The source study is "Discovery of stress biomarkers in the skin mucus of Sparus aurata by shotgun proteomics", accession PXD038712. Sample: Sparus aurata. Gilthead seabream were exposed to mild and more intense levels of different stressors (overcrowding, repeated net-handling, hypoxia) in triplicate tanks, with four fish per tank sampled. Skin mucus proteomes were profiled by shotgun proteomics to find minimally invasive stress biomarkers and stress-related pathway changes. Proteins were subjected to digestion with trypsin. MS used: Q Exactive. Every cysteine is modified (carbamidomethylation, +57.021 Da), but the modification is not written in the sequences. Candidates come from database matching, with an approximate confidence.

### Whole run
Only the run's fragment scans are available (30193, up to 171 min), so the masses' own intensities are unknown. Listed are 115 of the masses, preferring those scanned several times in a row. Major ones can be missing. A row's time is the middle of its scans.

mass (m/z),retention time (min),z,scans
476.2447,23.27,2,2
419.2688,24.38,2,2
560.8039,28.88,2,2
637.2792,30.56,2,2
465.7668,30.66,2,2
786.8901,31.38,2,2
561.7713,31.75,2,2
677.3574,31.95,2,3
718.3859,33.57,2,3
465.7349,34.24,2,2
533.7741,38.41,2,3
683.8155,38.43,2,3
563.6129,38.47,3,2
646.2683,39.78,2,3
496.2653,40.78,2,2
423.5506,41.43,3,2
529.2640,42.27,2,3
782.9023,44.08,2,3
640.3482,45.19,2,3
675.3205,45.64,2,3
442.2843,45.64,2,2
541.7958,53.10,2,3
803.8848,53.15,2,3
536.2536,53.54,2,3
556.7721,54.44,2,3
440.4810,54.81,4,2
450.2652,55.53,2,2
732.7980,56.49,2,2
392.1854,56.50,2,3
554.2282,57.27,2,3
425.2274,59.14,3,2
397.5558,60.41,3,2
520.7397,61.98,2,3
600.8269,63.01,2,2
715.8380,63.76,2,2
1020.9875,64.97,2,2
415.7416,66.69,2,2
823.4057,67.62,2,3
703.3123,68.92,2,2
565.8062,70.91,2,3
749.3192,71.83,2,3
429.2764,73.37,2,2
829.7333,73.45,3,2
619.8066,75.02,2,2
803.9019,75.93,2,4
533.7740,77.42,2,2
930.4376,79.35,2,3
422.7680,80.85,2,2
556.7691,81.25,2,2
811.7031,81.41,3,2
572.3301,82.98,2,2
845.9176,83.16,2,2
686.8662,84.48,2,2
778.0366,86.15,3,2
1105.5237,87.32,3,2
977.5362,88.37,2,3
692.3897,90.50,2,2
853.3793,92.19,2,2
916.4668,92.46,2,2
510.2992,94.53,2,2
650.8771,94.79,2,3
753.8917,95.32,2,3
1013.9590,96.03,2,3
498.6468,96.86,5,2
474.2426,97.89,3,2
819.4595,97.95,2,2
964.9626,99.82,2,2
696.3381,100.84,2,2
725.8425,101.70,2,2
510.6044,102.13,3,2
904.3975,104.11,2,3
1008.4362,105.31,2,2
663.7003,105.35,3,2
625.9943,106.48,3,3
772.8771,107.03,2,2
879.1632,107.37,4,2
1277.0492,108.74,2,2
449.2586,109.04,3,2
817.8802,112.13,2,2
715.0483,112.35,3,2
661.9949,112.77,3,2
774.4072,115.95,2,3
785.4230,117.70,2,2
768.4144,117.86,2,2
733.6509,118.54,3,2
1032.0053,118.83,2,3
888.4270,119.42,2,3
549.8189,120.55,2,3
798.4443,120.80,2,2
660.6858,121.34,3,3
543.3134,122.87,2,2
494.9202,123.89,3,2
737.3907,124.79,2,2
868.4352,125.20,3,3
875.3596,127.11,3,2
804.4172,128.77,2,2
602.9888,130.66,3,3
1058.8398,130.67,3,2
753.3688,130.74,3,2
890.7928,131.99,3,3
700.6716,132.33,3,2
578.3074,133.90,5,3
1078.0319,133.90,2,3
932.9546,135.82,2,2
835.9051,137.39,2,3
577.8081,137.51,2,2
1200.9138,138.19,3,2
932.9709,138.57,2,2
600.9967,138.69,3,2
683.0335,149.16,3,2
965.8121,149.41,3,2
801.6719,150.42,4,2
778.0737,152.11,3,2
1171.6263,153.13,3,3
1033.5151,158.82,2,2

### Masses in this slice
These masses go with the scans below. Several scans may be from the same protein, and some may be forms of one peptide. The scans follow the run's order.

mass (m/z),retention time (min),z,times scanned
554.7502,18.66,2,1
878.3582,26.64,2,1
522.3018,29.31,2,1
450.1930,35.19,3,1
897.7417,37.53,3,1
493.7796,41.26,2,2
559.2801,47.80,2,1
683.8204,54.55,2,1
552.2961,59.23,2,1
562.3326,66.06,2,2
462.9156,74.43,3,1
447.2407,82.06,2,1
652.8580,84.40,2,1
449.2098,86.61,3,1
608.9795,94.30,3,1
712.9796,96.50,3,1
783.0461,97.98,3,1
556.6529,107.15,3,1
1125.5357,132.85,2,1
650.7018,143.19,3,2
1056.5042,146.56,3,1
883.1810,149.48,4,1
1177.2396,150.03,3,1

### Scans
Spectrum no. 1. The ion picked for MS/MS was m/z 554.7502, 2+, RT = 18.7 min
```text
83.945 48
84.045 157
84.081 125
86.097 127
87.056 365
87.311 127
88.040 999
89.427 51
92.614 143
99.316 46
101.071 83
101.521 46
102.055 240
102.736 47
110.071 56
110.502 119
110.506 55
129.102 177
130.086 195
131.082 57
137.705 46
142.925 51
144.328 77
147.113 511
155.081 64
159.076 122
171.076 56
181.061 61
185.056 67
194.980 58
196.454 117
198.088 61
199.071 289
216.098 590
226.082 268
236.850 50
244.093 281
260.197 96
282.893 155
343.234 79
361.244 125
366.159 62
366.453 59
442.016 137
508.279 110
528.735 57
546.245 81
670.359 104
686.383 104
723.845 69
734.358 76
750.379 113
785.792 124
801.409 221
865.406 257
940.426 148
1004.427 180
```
Annotation: 147.113 -> y1, 260.197 -> y2, 361.244 -> y3, 508.279 -> y4, 750.379 -> y6, 865.406 -> y7, 244.093 -> b2, 129.102 -> y1-H2O, 130.086 -> y1-NH3, 343.234 -> y3-H2O, 686.383 -> y6-CH4SO, 801.409 -> y7-CH4SO, 226.082 -> b2-H2O, 87.056 -> a1, 216.098 -> a2, 546.245 -> precursor-NH3(2+), 84.045 -> imm(E-H2O), 84.081 -> imm(K-NH3), 86.097 -> imm(L/I), 88.040 -> imm(D), 101.071 -> imm(Q), 102.055 -> imm(E)
Peptide: NEDNQM[Oxidation]TLK (prob. 0.99)
Source protein: Phosphoinositide phospholipase C (PLCD1, A0A671XDE8)

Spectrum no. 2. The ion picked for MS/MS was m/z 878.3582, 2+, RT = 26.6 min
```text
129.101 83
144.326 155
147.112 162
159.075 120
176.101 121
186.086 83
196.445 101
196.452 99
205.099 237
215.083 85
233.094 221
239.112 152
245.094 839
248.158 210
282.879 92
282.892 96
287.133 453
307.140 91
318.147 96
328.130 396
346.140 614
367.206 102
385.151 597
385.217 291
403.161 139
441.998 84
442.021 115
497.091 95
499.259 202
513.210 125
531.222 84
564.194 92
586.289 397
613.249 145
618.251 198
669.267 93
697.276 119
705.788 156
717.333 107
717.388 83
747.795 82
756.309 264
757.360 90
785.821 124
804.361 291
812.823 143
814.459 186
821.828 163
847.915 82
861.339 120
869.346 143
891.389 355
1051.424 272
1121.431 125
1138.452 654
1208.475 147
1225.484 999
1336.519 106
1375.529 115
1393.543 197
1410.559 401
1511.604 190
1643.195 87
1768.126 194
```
Annotation: 147.112 -> y1, 248.158 -> y2, 385.217 -> y3, 499.259 -> y4, 586.289 -> y5, 717.333 -> y6, 804.361 -> y7, 891.389 -> y8, 1051.424 -> y9, 1138.452 -> y10, 1225.484 -> y11, 613.249 -> y11(2+), 1410.559 -> y13, 705.788 -> y13(2+), 1511.604 -> y14, 756.309 -> y14(2+), 821.828 -> y15(2+), 245.094 -> b2, 346.140 -> b3, 403.161 -> b4, 531.222 -> b5, 618.251 -> b6, 129.101 -> y1-H2O, 367.206 -> y3-H2O, 1121.431 -> y10-NH3, 1336.519 -> y12-NH3, 1393.543 -> y13-NH3, 697.276 -> y13-NH3(2+), 747.795 -> y14-NH3(2+), 812.823 -> y15-H2O(2+), 328.130 -> b3-H2O, 385.151 -> b4-H2O, 513.210 -> b5-H2O, 318.147 -> a3, 869.346 -> precursor-H2O(2+), 159.075 -> internal TG, 186.086 -> internal GQ, 205.099 -> internal MT-CO, 215.083 -> internal MT-H2O, 233.094 -> internal MT, 239.112 -> internal HT, 287.133 -> internal TGQ
Peptide: [Acetyl]-AMTGQSSCSSMSNHTK (prob. 0.99)
Source protein: non-specific serine/threonine protein kinase (STK38, A0A671VT25)

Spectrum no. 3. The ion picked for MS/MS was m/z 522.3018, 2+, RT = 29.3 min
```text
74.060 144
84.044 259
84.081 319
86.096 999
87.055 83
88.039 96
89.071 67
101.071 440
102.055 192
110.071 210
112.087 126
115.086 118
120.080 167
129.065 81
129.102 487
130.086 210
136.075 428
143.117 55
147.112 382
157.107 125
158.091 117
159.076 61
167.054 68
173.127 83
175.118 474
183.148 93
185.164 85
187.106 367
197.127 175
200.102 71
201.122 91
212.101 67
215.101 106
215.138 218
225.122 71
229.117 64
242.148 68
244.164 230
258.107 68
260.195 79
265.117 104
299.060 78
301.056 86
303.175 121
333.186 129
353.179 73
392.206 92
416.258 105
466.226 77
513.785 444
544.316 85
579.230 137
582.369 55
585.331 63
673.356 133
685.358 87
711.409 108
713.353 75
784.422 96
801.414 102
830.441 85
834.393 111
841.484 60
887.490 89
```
Annotation: 175.118 -> y1, 333.186 -> y3, 887.490 -> y8, 582.369 -> b5, 711.409 -> b6, 157.107 -> y1-H2O, 158.091 -> y1-NH3, 513.785 -> precursor-NH3(2+), 84.044 -> imm(E-H2O), 86.096 -> imm(L/I), 87.055 -> imm(N), 102.055 -> imm(E), 112.087 -> imm(R-NH3)
Peptide: RNVLVESAR (prob. 0.99)
Source protein: Zgc:162944 (zgc:162944, A0A671UWL9)
Apparently also in the isolation window: ELQEQLQR (2+, m/z 522.28): 303.175 -> y2, 416.258 -> y3, 544.316 -> y4, 673.356 -> y5, 801.414 -> y6

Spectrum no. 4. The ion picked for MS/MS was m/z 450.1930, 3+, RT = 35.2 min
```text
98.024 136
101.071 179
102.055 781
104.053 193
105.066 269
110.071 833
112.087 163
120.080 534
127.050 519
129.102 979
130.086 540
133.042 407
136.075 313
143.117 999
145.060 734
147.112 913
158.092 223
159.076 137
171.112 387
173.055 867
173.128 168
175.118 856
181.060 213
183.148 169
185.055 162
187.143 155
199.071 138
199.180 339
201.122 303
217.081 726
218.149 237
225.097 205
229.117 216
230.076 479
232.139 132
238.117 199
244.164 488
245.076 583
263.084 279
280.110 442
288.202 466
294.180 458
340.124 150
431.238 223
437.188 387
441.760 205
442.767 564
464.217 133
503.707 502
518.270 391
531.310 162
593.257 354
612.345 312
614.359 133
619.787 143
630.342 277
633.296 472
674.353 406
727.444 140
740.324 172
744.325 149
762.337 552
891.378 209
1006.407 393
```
Annotation: 147.112 -> y1, 294.180 -> y2, 431.238 -> y3, 518.270 -> y4, 633.296 -> y5, 762.337 -> y6, 891.378 -> y7, 1006.407 -> y8, 503.707 -> y8(2+), 173.055 -> b2, 230.076 -> b3, 129.102 -> y1-H2O, 130.086 -> y1-NH3, 744.325 -> y6-H2O, 437.188 -> y7-H2O(2+), 145.060 -> a2, 340.124 -> internal DSH, 102.055 -> imm(E), 110.071 -> imm(H), 120.080 -> imm(F)
Peptide: DGGLDEEDSHFK (prob. 0.99)
Source protein: N-myc-interactor-like (nmi, A0A671VCG4)

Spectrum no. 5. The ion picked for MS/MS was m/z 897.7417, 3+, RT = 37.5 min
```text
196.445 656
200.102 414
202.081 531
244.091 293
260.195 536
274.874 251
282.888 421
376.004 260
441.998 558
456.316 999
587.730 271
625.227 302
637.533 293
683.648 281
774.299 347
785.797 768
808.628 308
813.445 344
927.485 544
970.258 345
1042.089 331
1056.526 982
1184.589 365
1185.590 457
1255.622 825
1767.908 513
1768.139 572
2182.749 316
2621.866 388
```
Annotation: 260.195 -> y2, 456.316 -> y4, 813.445 -> y7, 927.485 -> y8, 1056.526 -> y9, 1184.589 -> y10, 1255.622 -> y11, 202.081 -> b2, 1185.590 -> y10 iso1
Peptide: NSNSNAATESSESRAQENNENPVIK at M+1 (prob. 0.90)

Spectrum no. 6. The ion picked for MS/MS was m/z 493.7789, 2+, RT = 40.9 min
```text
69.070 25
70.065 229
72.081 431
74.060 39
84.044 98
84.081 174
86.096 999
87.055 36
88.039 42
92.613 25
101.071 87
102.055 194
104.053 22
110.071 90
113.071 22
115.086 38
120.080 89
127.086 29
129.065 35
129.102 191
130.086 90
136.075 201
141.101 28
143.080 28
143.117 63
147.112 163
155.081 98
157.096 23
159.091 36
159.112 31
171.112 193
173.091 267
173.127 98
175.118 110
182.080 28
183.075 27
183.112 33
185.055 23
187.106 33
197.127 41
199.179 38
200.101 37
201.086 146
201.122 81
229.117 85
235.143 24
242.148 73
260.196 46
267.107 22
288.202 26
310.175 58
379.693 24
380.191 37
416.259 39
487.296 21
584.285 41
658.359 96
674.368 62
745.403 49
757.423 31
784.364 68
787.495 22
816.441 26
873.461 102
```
Annotation: 147.112 -> y1, 260.196 -> y2, 674.368 -> y6, 745.403 -> y7, 816.441 -> y8, 873.461 -> y9, 171.112 -> b2, 242.148 -> b3, 129.102 -> y1-H2O, 130.086 -> y1-NH3, 143.117 -> a2, 200.101 -> internal GAA, 72.081 -> imm(V), 84.044 -> imm(E-H2O), 84.081 -> imm(K-NH3), 86.096 -> imm(L/I), 102.055 -> imm(E)
Peptide: IGAAGVEEIK (prob. 0.99)
Source protein: non-specific serine/threonine protein kinase (STK38, A0A671VT25)

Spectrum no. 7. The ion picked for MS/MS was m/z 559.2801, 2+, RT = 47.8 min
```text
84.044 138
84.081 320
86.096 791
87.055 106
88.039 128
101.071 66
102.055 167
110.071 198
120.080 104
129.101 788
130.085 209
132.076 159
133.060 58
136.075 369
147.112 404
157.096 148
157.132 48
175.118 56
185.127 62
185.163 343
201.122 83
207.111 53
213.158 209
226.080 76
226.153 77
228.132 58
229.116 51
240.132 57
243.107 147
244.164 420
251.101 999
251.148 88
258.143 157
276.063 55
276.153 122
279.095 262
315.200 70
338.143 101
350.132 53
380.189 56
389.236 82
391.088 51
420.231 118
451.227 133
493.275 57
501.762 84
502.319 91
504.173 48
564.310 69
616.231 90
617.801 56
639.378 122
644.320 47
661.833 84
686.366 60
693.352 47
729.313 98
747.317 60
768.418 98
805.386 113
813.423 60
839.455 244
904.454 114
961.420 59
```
Annotation: 147.112 -> y1, 276.153 -> y2, 389.236 -> y3, 502.319 -> y4, 639.378 -> y5, 768.418 -> y6, 839.455 -> y7, 420.231 -> y7(2+), 501.762 -> y8(2+), 279.095 -> b2, 350.132 -> b3, 616.231 -> b5, 729.313 -> b6, 129.101 -> y1-H2O, 130.085 -> y1-NH3, 258.143 -> y2-H2O, 88.039 -> a1, 251.101 -> a2, 251.148 -> internal HL, 338.143 -> internal AEH, 380.189 -> internal EHL, 451.227 -> internal AEHL, 493.275 -> internal EHLI, 84.044 -> imm(E-H2O), 84.081 -> imm(K-NH3), 86.096 -> imm(L/I), 102.055 -> imm(E), 110.071 -> imm(H), 136.075 -> imm(Y)
Peptide: DYAEHLIEK (prob. 0.99)
Source protein: Phosphoinositide phospholipase C (PLCD1, A0A671XDE8)

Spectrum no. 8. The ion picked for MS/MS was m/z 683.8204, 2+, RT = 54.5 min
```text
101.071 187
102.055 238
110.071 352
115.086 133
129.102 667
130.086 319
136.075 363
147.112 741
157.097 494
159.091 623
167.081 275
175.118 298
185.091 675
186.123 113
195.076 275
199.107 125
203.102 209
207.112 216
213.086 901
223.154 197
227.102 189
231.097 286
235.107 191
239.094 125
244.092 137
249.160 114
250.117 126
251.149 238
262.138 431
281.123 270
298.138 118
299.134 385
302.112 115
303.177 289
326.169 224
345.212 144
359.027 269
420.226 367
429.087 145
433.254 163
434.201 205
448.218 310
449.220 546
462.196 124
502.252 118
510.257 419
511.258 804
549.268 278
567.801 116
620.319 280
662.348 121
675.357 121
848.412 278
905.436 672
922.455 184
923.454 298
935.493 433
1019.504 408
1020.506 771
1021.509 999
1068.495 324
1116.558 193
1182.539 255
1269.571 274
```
Annotation: 147.112 -> y1, 420.226 -> y3, 549.268 -> y4, 662.348 -> y5, 848.412 -> y7, 905.436 -> y8, 1068.495 -> y9, 1182.539 -> y10, 1269.571 -> y11, 185.091 -> b2, 299.134 -> b3, 462.196 -> b4, 129.102 -> y1-H2O, 130.086 -> y1-NH3, 167.081 -> b2-H2O, 281.123 -> b3-H2O, 157.097 -> a2, 434.201 -> a4, 244.092 -> internal GGE, 102.055 -> imm(E), 136.075 -> imm(Y)
Peptide: PSNYGGEIECIK (prob. 0.99)
Source protein: N-myc-interactor-like (nmi, A0A671VCG4)

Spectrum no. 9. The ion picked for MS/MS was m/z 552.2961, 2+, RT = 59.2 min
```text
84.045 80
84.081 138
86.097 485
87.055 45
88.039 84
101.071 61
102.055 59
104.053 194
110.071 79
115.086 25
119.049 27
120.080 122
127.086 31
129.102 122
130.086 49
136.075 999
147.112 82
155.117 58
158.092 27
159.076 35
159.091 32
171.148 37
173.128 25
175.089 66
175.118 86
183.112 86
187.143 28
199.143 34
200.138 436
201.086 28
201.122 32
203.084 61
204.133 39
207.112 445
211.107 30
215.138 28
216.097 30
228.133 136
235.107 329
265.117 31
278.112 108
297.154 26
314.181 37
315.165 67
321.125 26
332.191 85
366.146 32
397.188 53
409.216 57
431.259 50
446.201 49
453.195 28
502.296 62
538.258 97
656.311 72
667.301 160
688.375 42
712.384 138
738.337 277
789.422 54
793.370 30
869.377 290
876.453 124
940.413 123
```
Annotation: 147.112 -> y1, 204.133 -> y2, 332.191 -> y3, 431.259 -> y4, 502.296 -> y5, 688.375 -> y6, 789.422 -> y7, 876.453 -> y8, 228.133 -> b2, 315.165 -> b3, 129.102 -> y1-H2O, 130.086 -> y1-NH3, 314.181 -> y3-H2O, 211.107 -> b2-NH3, 297.154 -> b3-H2O, 87.055 -> a1, 200.138 -> a2, 446.201 -> internal STWA, 84.045 -> imm(Q-NH3), 84.081 -> imm(K-NH3), 86.097 -> imm(L/I), 101.071 -> imm(Q), 159.091 -> imm(W)
Peptide: NLSTWAVQGK (prob. 0.99)
Source protein: Zgc:162944 (zgc:162944, A0A671UWL9)
Apparently also in the isolation window: YAMAEEFSR (2+, m/z 552.25): 175.118 -> y1, 235.107 -> b2, 366.146 -> b3, 409.216 -> y3, 538.258 -> y4, 667.301 -> y5, 738.337 -> y6, 869.377 -> y7, 940.413 -> y8

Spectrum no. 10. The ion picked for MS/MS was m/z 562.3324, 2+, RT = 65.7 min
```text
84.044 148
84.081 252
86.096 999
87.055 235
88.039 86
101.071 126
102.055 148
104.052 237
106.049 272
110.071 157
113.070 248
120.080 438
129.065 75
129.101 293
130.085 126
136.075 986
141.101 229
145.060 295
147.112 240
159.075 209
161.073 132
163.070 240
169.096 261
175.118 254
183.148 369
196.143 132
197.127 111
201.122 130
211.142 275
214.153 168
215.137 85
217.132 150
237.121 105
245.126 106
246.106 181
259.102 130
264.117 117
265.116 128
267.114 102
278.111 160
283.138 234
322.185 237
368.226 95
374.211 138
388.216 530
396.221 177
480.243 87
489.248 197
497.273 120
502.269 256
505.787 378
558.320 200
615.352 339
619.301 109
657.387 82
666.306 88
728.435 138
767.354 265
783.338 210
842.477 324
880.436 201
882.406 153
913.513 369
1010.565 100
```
Annotation: nothing assigned
Peptide: not identified

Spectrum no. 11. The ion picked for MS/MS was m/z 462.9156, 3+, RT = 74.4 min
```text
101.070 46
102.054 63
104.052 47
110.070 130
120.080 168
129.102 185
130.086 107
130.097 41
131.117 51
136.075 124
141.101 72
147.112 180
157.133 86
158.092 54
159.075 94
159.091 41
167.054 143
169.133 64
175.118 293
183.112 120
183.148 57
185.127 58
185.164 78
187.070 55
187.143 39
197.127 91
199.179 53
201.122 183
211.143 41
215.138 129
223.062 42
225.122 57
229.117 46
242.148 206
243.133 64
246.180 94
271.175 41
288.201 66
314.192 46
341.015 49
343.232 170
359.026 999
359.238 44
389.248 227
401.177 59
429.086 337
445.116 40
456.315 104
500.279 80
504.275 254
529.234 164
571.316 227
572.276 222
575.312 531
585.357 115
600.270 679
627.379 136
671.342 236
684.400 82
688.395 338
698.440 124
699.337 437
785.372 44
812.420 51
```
Annotation: 175.118 -> y1, 288.201 -> y2, 389.248 -> y3, 504.275 -> y4, 575.312 -> y5, 688.395 -> y6, 401.177 -> b3, 529.234 -> b5, 600.270 -> b6, 699.337 -> b7, 812.420 -> b8, 158.092 -> y1-NH3, 271.175 -> y2-NH3, 572.276 -> a6, 671.342 -> a7, 102.054 -> imm(E)
Peptide: REDAGAVLADTLR (prob. 0.99)
Source protein: Hydroxyacid-oxoacid transhydrogenase, mitochondrial (ADHFE1, A0A671TVC4)

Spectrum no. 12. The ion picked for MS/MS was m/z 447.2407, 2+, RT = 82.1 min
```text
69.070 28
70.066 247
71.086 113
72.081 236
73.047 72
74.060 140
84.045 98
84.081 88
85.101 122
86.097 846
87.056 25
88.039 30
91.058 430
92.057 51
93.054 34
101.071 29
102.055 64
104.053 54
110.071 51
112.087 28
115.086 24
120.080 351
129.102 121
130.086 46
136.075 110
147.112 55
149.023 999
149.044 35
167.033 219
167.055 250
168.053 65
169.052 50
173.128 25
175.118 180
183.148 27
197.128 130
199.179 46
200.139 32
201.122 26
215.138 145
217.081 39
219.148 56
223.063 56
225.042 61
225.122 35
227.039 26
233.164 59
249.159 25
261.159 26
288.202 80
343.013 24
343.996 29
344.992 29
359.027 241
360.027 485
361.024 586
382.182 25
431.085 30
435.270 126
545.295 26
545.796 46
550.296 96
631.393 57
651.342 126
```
Annotation: 175.118 -> y1, 288.202 -> y2, 435.270 -> y3, 550.296 -> y4, 651.342 -> y5, 225.122 -> b2-H2O, 102.055 -> a1, 215.138 -> a2, 74.060 -> imm(T), 84.045 -> imm(E-H2O), 86.097 -> imm(L/I), 88.039 -> imm(D), 112.087 -> imm(R-NH3), 120.080 -> imm(F)
Peptide: ELTDFIR (prob. 0.99)
Source protein: F-BAR domain only protein 2 (FCHO2, A0A671W642)

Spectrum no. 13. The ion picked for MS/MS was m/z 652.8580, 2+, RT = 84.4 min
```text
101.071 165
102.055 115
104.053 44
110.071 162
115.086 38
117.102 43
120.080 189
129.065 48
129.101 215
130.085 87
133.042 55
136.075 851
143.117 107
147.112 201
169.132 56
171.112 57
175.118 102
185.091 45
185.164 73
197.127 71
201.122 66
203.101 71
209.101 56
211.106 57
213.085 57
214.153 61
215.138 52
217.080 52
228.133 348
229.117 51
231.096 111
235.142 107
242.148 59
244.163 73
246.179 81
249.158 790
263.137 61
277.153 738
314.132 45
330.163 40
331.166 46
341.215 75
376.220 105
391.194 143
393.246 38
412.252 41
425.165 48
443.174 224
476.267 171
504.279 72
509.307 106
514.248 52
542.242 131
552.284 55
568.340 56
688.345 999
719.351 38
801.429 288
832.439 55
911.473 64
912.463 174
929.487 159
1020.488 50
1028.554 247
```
Annotation: 147.112 -> y1, 246.179 -> y2, 476.267 -> y4, 688.345 -> y6, 801.429 -> y7, 929.487 -> y8, 1028.554 -> y9, 277.153 -> b2, 376.220 -> b3, 504.279 -> b4, 129.101 -> y1-H2O, 130.085 -> y1-NH3, 911.473 -> y8-H2O, 912.463 -> y8-NH3, 249.158 -> a2, 185.091 -> internal PD-CO, 201.122 -> internal EV-CO, 203.101 -> internal TE-CO, 211.106 -> internal EV-H2O, 213.085 -> internal PD, 214.153 -> internal QI-CO, 217.080 -> internal DT, 228.133 -> internal VQ, 229.117 -> internal EV, 231.096 -> internal TE, 235.142 -> internal YV-CO, 242.148 -> internal QI, 263.137 -> internal YV, 314.132 -> internal PDT, 330.163 -> internal TEV, 341.215 -> internal VQI, 391.194 -> internal YVQ, 443.174 -> internal PDTE, 542.242 -> internal PDTEV, 101.071 -> imm(Q), 102.055 -> imm(E), 136.075 -> imm(Y)
Peptide: IYVQIPDTEVK (prob. 0.99)
Source protein: N-myc-interactor-like (nmi, A0A671VCG4)

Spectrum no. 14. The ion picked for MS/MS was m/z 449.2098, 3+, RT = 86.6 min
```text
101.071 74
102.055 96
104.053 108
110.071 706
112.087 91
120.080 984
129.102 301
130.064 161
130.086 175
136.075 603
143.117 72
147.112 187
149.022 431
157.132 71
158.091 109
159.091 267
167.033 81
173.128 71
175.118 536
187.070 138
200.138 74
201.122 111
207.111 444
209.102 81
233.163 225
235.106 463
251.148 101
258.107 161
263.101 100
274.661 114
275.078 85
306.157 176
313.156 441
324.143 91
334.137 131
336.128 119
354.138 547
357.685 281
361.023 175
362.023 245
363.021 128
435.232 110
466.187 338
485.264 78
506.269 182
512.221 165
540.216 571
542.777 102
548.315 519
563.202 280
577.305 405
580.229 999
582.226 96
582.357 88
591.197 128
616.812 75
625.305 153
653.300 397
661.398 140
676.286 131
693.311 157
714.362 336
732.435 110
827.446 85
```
Annotation: 175.118 -> y1, 306.157 -> y2, 466.187 -> y3, 580.229 -> y4, 693.311 -> y5, 354.138 -> b3, 540.216 -> b4, 653.300 -> b5, 158.091 -> y1-NH3, 563.202 -> y4-NH3, 676.286 -> y5-NH3, 336.128 -> b3-H2O, 512.221 -> b8-NH3(2+), 625.305 -> a5, 102.055 -> imm(E), 104.053 -> imm(M), 110.071 -> imm(H), 112.087 -> imm(R-NH3), 159.091 -> imm(W)
Peptide: SEHWIINCMR (prob. 0.99)
Source protein: Phosphoinositide phospholipase C (PLCD1, A0A671XDE8)
Apparently also in the isolation window: IFDAALHAAPYR (3+, m/z 448.91): 435.232 -> y3, 506.269 -> y4, 577.305 -> y5, 714.362 -> y6, 827.446 -> y7

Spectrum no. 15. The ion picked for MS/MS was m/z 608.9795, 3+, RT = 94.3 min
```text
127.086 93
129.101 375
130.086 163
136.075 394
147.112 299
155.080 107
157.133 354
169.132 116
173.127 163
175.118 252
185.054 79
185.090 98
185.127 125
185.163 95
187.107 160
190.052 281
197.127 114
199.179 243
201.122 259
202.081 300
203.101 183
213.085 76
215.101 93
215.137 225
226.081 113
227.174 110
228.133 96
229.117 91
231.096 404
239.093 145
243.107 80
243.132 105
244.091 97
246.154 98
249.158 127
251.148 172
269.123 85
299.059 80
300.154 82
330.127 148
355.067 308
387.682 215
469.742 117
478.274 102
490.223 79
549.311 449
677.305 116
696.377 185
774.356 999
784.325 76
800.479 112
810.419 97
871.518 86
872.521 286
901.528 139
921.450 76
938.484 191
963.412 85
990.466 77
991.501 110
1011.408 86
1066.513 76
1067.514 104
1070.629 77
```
Annotation: 147.112 -> y1, 677.305 -> y6, 774.356 -> y7, 387.682 -> y7(2+), 251.148 -> b2, 478.274 -> b4, 549.311 -> b5, 696.377 -> b6, 810.419 -> b7, 938.484 -> b8, 469.742 -> b8(2+), 129.101 -> y1-H2O, 130.086 -> y1-NH3, 921.450 -> b8-NH3, 269.123 -> internal PGN
Peptide: HLLNAFNQIPGNETEK (prob. 0.99)
Source protein: THO complex 1 (THOC1, A0A671XYG0)

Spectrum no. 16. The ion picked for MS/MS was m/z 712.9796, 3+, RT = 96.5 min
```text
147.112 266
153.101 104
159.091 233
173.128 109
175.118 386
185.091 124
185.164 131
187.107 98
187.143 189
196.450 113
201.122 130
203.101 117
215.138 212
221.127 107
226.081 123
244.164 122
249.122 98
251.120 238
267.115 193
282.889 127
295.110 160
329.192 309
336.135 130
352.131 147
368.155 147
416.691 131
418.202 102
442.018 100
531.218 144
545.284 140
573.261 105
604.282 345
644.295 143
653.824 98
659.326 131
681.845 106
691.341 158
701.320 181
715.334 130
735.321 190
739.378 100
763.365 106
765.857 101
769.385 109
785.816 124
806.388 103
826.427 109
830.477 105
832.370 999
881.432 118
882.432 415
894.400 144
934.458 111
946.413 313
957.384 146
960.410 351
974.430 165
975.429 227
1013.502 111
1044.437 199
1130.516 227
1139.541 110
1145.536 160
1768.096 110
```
Annotation: 175.118 -> y1, 418.202 -> y3, 604.282 -> y4, 735.321 -> y5, 832.370 -> y6, 416.691 -> y6(2+), 946.413 -> y7, 368.155 -> b3, 531.218 -> b4, 644.295 -> b5, 1044.437 -> b9, 203.101 -> a2, 159.091 -> imm(W)
Peptide: ETHYIDNNGFNPMWNER (prob. 0.99)
Source protein: Phosphoinositide phospholipase C (PLCD1, A0A671XDE8)

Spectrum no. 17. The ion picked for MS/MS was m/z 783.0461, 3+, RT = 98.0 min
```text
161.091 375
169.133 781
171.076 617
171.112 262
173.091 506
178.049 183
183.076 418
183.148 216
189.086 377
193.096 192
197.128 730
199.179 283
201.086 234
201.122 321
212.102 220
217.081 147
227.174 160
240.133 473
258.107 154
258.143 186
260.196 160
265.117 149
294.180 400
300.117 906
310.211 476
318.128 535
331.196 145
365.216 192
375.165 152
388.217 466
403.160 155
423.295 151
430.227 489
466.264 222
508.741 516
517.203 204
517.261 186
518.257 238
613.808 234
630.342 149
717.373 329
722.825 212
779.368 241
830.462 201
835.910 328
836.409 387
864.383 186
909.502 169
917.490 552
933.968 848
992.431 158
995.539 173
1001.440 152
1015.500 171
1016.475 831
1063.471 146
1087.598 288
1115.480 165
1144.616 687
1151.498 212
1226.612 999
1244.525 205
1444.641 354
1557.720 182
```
Annotation: 518.257 -> y4, 864.383 -> y7, 1001.440 -> y8, 1115.480 -> y9, 1244.525 -> y10, 1444.641 -> y12, 722.825 -> y12(2+), 1557.720 -> y13, 779.368 -> y13(2+), 835.910 -> y14(2+), 933.968 -> y16(2+), 1015.500 -> y17(2+), 189.086 -> b2, 318.128 -> b3, 258.143 -> y2-NH3, 171.076 -> b2-H2O, 300.117 -> b3-H2O, 161.091 -> a2, 310.211 -> internal PVI, 423.295 -> internal PVIL, 836.409 -> y14(2+) iso1
Peptide: TSEYPVILSLENHCSVDQQK (prob. 0.99)
Source protein: Phosphoinositide phospholipase C (PLCD1, A0A671XDE8)

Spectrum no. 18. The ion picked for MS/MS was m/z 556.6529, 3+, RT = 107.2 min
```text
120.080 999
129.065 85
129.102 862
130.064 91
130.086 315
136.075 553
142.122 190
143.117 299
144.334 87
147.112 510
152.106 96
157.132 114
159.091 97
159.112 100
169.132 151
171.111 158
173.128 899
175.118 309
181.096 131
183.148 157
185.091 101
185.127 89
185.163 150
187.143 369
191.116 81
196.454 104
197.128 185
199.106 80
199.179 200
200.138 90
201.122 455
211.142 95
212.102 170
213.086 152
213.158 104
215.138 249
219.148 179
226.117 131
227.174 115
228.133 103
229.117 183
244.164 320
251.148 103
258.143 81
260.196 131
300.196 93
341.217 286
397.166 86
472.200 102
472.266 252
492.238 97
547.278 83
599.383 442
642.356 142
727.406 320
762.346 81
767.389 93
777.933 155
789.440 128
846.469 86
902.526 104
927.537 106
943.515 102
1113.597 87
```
Annotation: 147.112 -> y1, 244.164 -> y2, 341.217 -> y3, 171.111 -> y3(2+), 927.537 -> y8, 642.356 -> y11(2+), 727.406 -> y13(2+), 777.933 -> y14(2+), 215.138 -> b2, 129.102 -> y1-H2O, 130.086 -> y1-NH3, 197.128 -> b2-H2O, 187.143 -> a2, 120.080 -> imm(F)
Peptide: LTGINEIVRPFSPPK (prob. 0.99)
Source protein: F-BAR domain only protein 2 (FCHO2, A0A671W642)

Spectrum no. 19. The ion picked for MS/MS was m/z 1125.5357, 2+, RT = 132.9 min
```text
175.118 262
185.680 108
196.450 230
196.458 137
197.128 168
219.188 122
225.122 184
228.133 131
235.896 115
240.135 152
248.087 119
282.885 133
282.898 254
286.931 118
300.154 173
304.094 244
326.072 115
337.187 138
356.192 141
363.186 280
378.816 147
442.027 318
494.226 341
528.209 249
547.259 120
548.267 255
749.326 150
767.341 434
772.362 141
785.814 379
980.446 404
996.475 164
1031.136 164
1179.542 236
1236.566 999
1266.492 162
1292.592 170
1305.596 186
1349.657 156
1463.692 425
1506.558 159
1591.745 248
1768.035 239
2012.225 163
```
Annotation: 363.186 -> y3, 494.226 -> y4, 767.341 -> y6, 980.446 -> y8, 1179.542 -> y10, 1236.566 -> y11, 1349.657 -> y12, 1463.692 -> y13, 1591.745 -> y14, 300.154 -> b3, 749.326 -> y6-H2O, 225.122 -> b2-H2O, 528.209 -> b5-H2O, 996.475 -> b9-H2O, 228.133 -> internal NL, 304.094 -> internal GMD, 356.192 -> internal LQN
Peptide: EIGMDLQNLGAQNVCLMTDK (prob. 0.99)
Source protein: Hydroxyacid-oxoacid transhydrogenase, mitochondrial (ADHFE1, A0A671TVC4)

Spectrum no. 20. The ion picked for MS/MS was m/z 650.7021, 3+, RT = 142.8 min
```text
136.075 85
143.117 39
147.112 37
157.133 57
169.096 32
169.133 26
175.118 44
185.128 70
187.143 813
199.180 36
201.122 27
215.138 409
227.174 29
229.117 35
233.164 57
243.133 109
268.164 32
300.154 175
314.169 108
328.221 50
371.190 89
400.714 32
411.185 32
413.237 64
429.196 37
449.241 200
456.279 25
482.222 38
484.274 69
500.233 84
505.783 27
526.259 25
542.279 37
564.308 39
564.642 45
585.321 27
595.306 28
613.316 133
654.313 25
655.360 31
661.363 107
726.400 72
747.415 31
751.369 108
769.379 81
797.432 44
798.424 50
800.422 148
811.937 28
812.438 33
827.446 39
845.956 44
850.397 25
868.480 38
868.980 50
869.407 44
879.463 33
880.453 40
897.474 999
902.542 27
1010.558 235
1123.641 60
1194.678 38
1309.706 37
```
Annotation: 147.112 -> y1, 800.422 -> y7, 400.714 -> y7(2+), 897.474 -> y8, 449.241 -> y8(2+), 1010.558 -> y9, 505.783 -> y9(2+), 1123.641 -> y10, 1194.678 -> y11, 1309.706 -> y12, 655.360 -> y12(2+), 747.415 -> y14(2+), 811.937 -> y15(2+), 868.480 -> y16(2+), 215.138 -> b2, 328.221 -> b3, 827.446 -> b8, 879.463 -> y8-H2O, 880.453 -> y8-NH3, 187.143 -> a2, 157.133 -> internal AL-CO, 185.128 -> internal AL, 199.180 -> internal LL-CO, 201.122 -> internal LD-CO, 227.174 -> internal LL, 229.117 -> internal LD, 243.133 -> internal LE, 300.154 -> internal ALD, 314.169 -> internal LEA, 371.190 -> internal ALDA, 413.237 -> internal LDAI, 429.196 -> internal EALD, 654.313 -> internal PSRPTD, 812.438 -> y15(2+) iso1, 868.980 -> y16(2+) iso1
Peptide: TLLEALDAILPPSRPTDK (prob. 0.90)
Source protein: Elongation factor 1-alpha (LOC115578801, A0A671YTW0)

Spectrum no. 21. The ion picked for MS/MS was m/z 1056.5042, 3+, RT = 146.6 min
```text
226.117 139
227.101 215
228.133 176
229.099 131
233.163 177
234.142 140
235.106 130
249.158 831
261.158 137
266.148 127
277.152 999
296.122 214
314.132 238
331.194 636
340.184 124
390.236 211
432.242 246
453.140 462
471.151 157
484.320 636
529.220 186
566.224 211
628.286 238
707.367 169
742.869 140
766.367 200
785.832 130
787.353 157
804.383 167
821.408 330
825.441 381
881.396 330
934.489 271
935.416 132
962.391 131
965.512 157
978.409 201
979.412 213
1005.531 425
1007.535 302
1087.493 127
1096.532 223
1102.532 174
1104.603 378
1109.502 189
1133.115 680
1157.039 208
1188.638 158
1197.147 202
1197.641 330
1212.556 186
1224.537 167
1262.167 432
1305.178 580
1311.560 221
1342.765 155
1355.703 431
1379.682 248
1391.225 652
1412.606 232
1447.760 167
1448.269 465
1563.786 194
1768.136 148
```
Annotation: 234.142 -> y2, 331.194 -> y3, 432.242 -> y4, 707.367 -> y6, 821.408 -> y7, 934.489 -> y8, 1005.531 -> y9, 1104.603 -> y10, 978.409 -> b9, 804.383 -> y7-NH3, 979.412 -> b9 iso1
Peptide: TDSSNYNPVPMWNVGCQIVALNFQTPSK (prob. 0.90)
Source protein: Phosphoinositide phospholipase C (PLCD1, A0A671XDE8)

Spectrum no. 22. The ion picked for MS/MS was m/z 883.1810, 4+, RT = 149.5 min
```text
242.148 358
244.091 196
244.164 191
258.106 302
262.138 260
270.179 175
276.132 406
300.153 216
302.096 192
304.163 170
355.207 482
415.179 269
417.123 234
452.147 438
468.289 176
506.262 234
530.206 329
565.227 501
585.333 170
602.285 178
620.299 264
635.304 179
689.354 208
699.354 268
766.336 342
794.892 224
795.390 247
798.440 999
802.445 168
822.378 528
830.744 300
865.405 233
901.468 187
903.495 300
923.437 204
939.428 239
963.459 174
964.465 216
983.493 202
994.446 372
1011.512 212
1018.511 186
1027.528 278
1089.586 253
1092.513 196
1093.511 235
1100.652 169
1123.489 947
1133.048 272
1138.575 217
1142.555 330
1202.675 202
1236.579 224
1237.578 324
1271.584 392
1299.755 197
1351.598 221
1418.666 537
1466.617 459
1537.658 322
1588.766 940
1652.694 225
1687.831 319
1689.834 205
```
Annotation: 355.207 -> y3, 468.289 -> y4, 699.354 -> y6, 1027.528 -> y9, 1142.555 -> y10, 1271.584 -> y11, 1418.666 -> y12, 1588.766 -> y14, 794.892 -> y14(2+), 1687.831 -> y15, 276.132 -> b2, 620.299 -> b6, 822.378 -> b8, 602.285 -> b6-H2O, 270.179 -> internal LVG, 795.390 -> y14(2+) iso1
Peptide: FQSSAVMALQESSEAYLVGLFEDTNLCAIHAK (prob. 0.90)
Source protein: Core Histone H2A/H2B/H3 domain-containing protein (A0A671TM75)

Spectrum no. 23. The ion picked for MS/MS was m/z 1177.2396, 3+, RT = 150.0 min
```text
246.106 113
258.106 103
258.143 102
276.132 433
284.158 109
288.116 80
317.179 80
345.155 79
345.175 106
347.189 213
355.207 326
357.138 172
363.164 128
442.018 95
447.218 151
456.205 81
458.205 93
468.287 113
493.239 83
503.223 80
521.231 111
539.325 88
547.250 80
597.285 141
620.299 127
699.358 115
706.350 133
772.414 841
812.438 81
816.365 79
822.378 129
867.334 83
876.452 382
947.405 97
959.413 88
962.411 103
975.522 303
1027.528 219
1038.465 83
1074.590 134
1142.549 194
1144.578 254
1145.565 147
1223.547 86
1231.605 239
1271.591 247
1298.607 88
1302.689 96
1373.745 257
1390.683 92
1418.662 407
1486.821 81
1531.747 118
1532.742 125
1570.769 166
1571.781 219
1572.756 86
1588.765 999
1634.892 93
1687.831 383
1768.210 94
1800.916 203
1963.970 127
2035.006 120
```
Same neutral mass as scan 22, at another charge. Shared peaks include that scan's y4, y6, y9, y10, y11, y12, y14 and y15.
Annotation: 355.207 -> y3, 468.287 -> y4, 539.325 -> y5, 699.358 -> y6, 812.438 -> y7, 1027.528 -> y9, 1142.549 -> y10, 1271.591 -> y11, 1418.662 -> y12, 1531.747 -> y13, 1588.765 -> y14, 1687.831 -> y15, 1800.916 -> y16, 1963.970 -> y17, 2035.006 -> y18, 276.132 -> b2, 363.164 -> b3, 521.231 -> b5, 620.299 -> b6, 822.378 -> b8, 1570.769 -> y14-H2O, 345.155 -> b3-H2O, 503.223 -> b5-H2O, 493.239 -> a5, 246.106 -> internal SSA, 258.106 -> internal QE, 258.143 -> internal SAV, 288.116 -> internal SEA, 345.175 -> internal SSAV, 447.218 -> internal GLFE, 1532.742 -> y13 iso1, 1571.781 -> y14-H2O iso1
Peptide: FQSSAVMALQESSEAYLVGLFEDTNLCAIHAK (prob. 0.99)
Source protein: Core Histone H2A/H2B/H3 domain-containing protein (A0A671TM75)

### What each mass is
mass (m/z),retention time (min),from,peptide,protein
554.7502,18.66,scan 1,NEDNQM[Oxidation]TLK,PLCD1
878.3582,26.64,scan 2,[Acetyl]-AMTGQSSCSSMSNHTK,STK38
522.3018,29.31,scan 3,RNVLVESAR,Zgc:162944 (A0A671UWL9)
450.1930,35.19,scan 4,DGGLDEEDSHFK,nmi
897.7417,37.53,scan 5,NSNSNAATESSESRAQENNENPVIK at M+1,-
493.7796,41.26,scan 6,IGAAGVEEIK,STK38
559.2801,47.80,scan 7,DYAEHLIEK,PLCD1
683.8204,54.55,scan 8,PSNYGGEIECIK,nmi
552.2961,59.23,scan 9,NLSTWAVQGK,Zgc:162944 (A0A671UWL9)
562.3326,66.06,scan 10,unknown,-
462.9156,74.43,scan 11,REDAGAVLADTLR,ADHFE1
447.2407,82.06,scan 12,ELTDFIR,FCHO2
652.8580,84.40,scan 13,IYVQIPDTEVK,nmi
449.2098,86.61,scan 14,SEHWIINCMR,PLCD1
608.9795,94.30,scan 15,HLLNAFNQIPGNETEK,THOC1
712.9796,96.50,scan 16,ETHYIDNNGFNPMWNER,PLCD1
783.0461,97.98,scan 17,TSEYPVILSLENHCSVDQQK,PLCD1
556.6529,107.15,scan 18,LTGINEIVRPFSPPK,FCHO2
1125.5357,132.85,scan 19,EIGMDLQNLGAQNVCLMTDK,ADHFE1
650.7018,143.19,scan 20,TLLEALDAILPPSRPTDK,Elongation factor 1-alpha (A0A671YTW0)
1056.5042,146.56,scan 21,TDSSNYNPVPMWNVGCQIVALNFQTPSK,PLCD1
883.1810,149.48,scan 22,FQSSAVMALQESSEAYLVGLFEDTNLCAIHAK,Core Histone H2A/H2B/H3 domain-containing protein (A0A671TM75)
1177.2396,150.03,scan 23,FQSSAVMALQESSEAYLVGLFEDTNLCAIHAK,Core Histone H2A/H2B/H3 domain-containing protein (A0A671TM75)

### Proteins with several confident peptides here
- Scans 1, 7, 14, 16, 17 and 21: 6 peptides of Phosphoinositide phospholipase C (PLCD1, A0A671XDE8). These scans cover residues 161-170, 175-183, 268-276, 399-418, 573-600 and 688-704 of its 775 residues.
- Scans 2 and 6: 2 peptides of non-specific serine/threonine protein kinase (STK38, A0A671VT25). These scans cover residues 2-17 and 371-380 of its 470 residues.
- Scans 3 and 9: 2 peptides of Zgc:162944 (zgc:162944, A0A671UWL9). These scans cover residues 92-100 and 131-140 of its 254 residues.
- Scans 4, 8 and 13: 3 peptides of N-myc-interactor-like (nmi, A0A671VCG4). These scans cover residues 14-25, 128-138 and 349-360 of its 373 residues.
- Scans 11 and 19: 2 peptides of Hydroxyacid-oxoacid transhydrogenase, mitochondrial (ADHFE1, A0A671TVC4). These scans cover residues 95-114 and 428-440 of its 499 residues.
- Scans 12 and 18: 2 peptides of F-BAR domain only protein 2 (FCHO2, A0A671W642). These scans cover residues 34-40 and 658-672 of its 991 residues.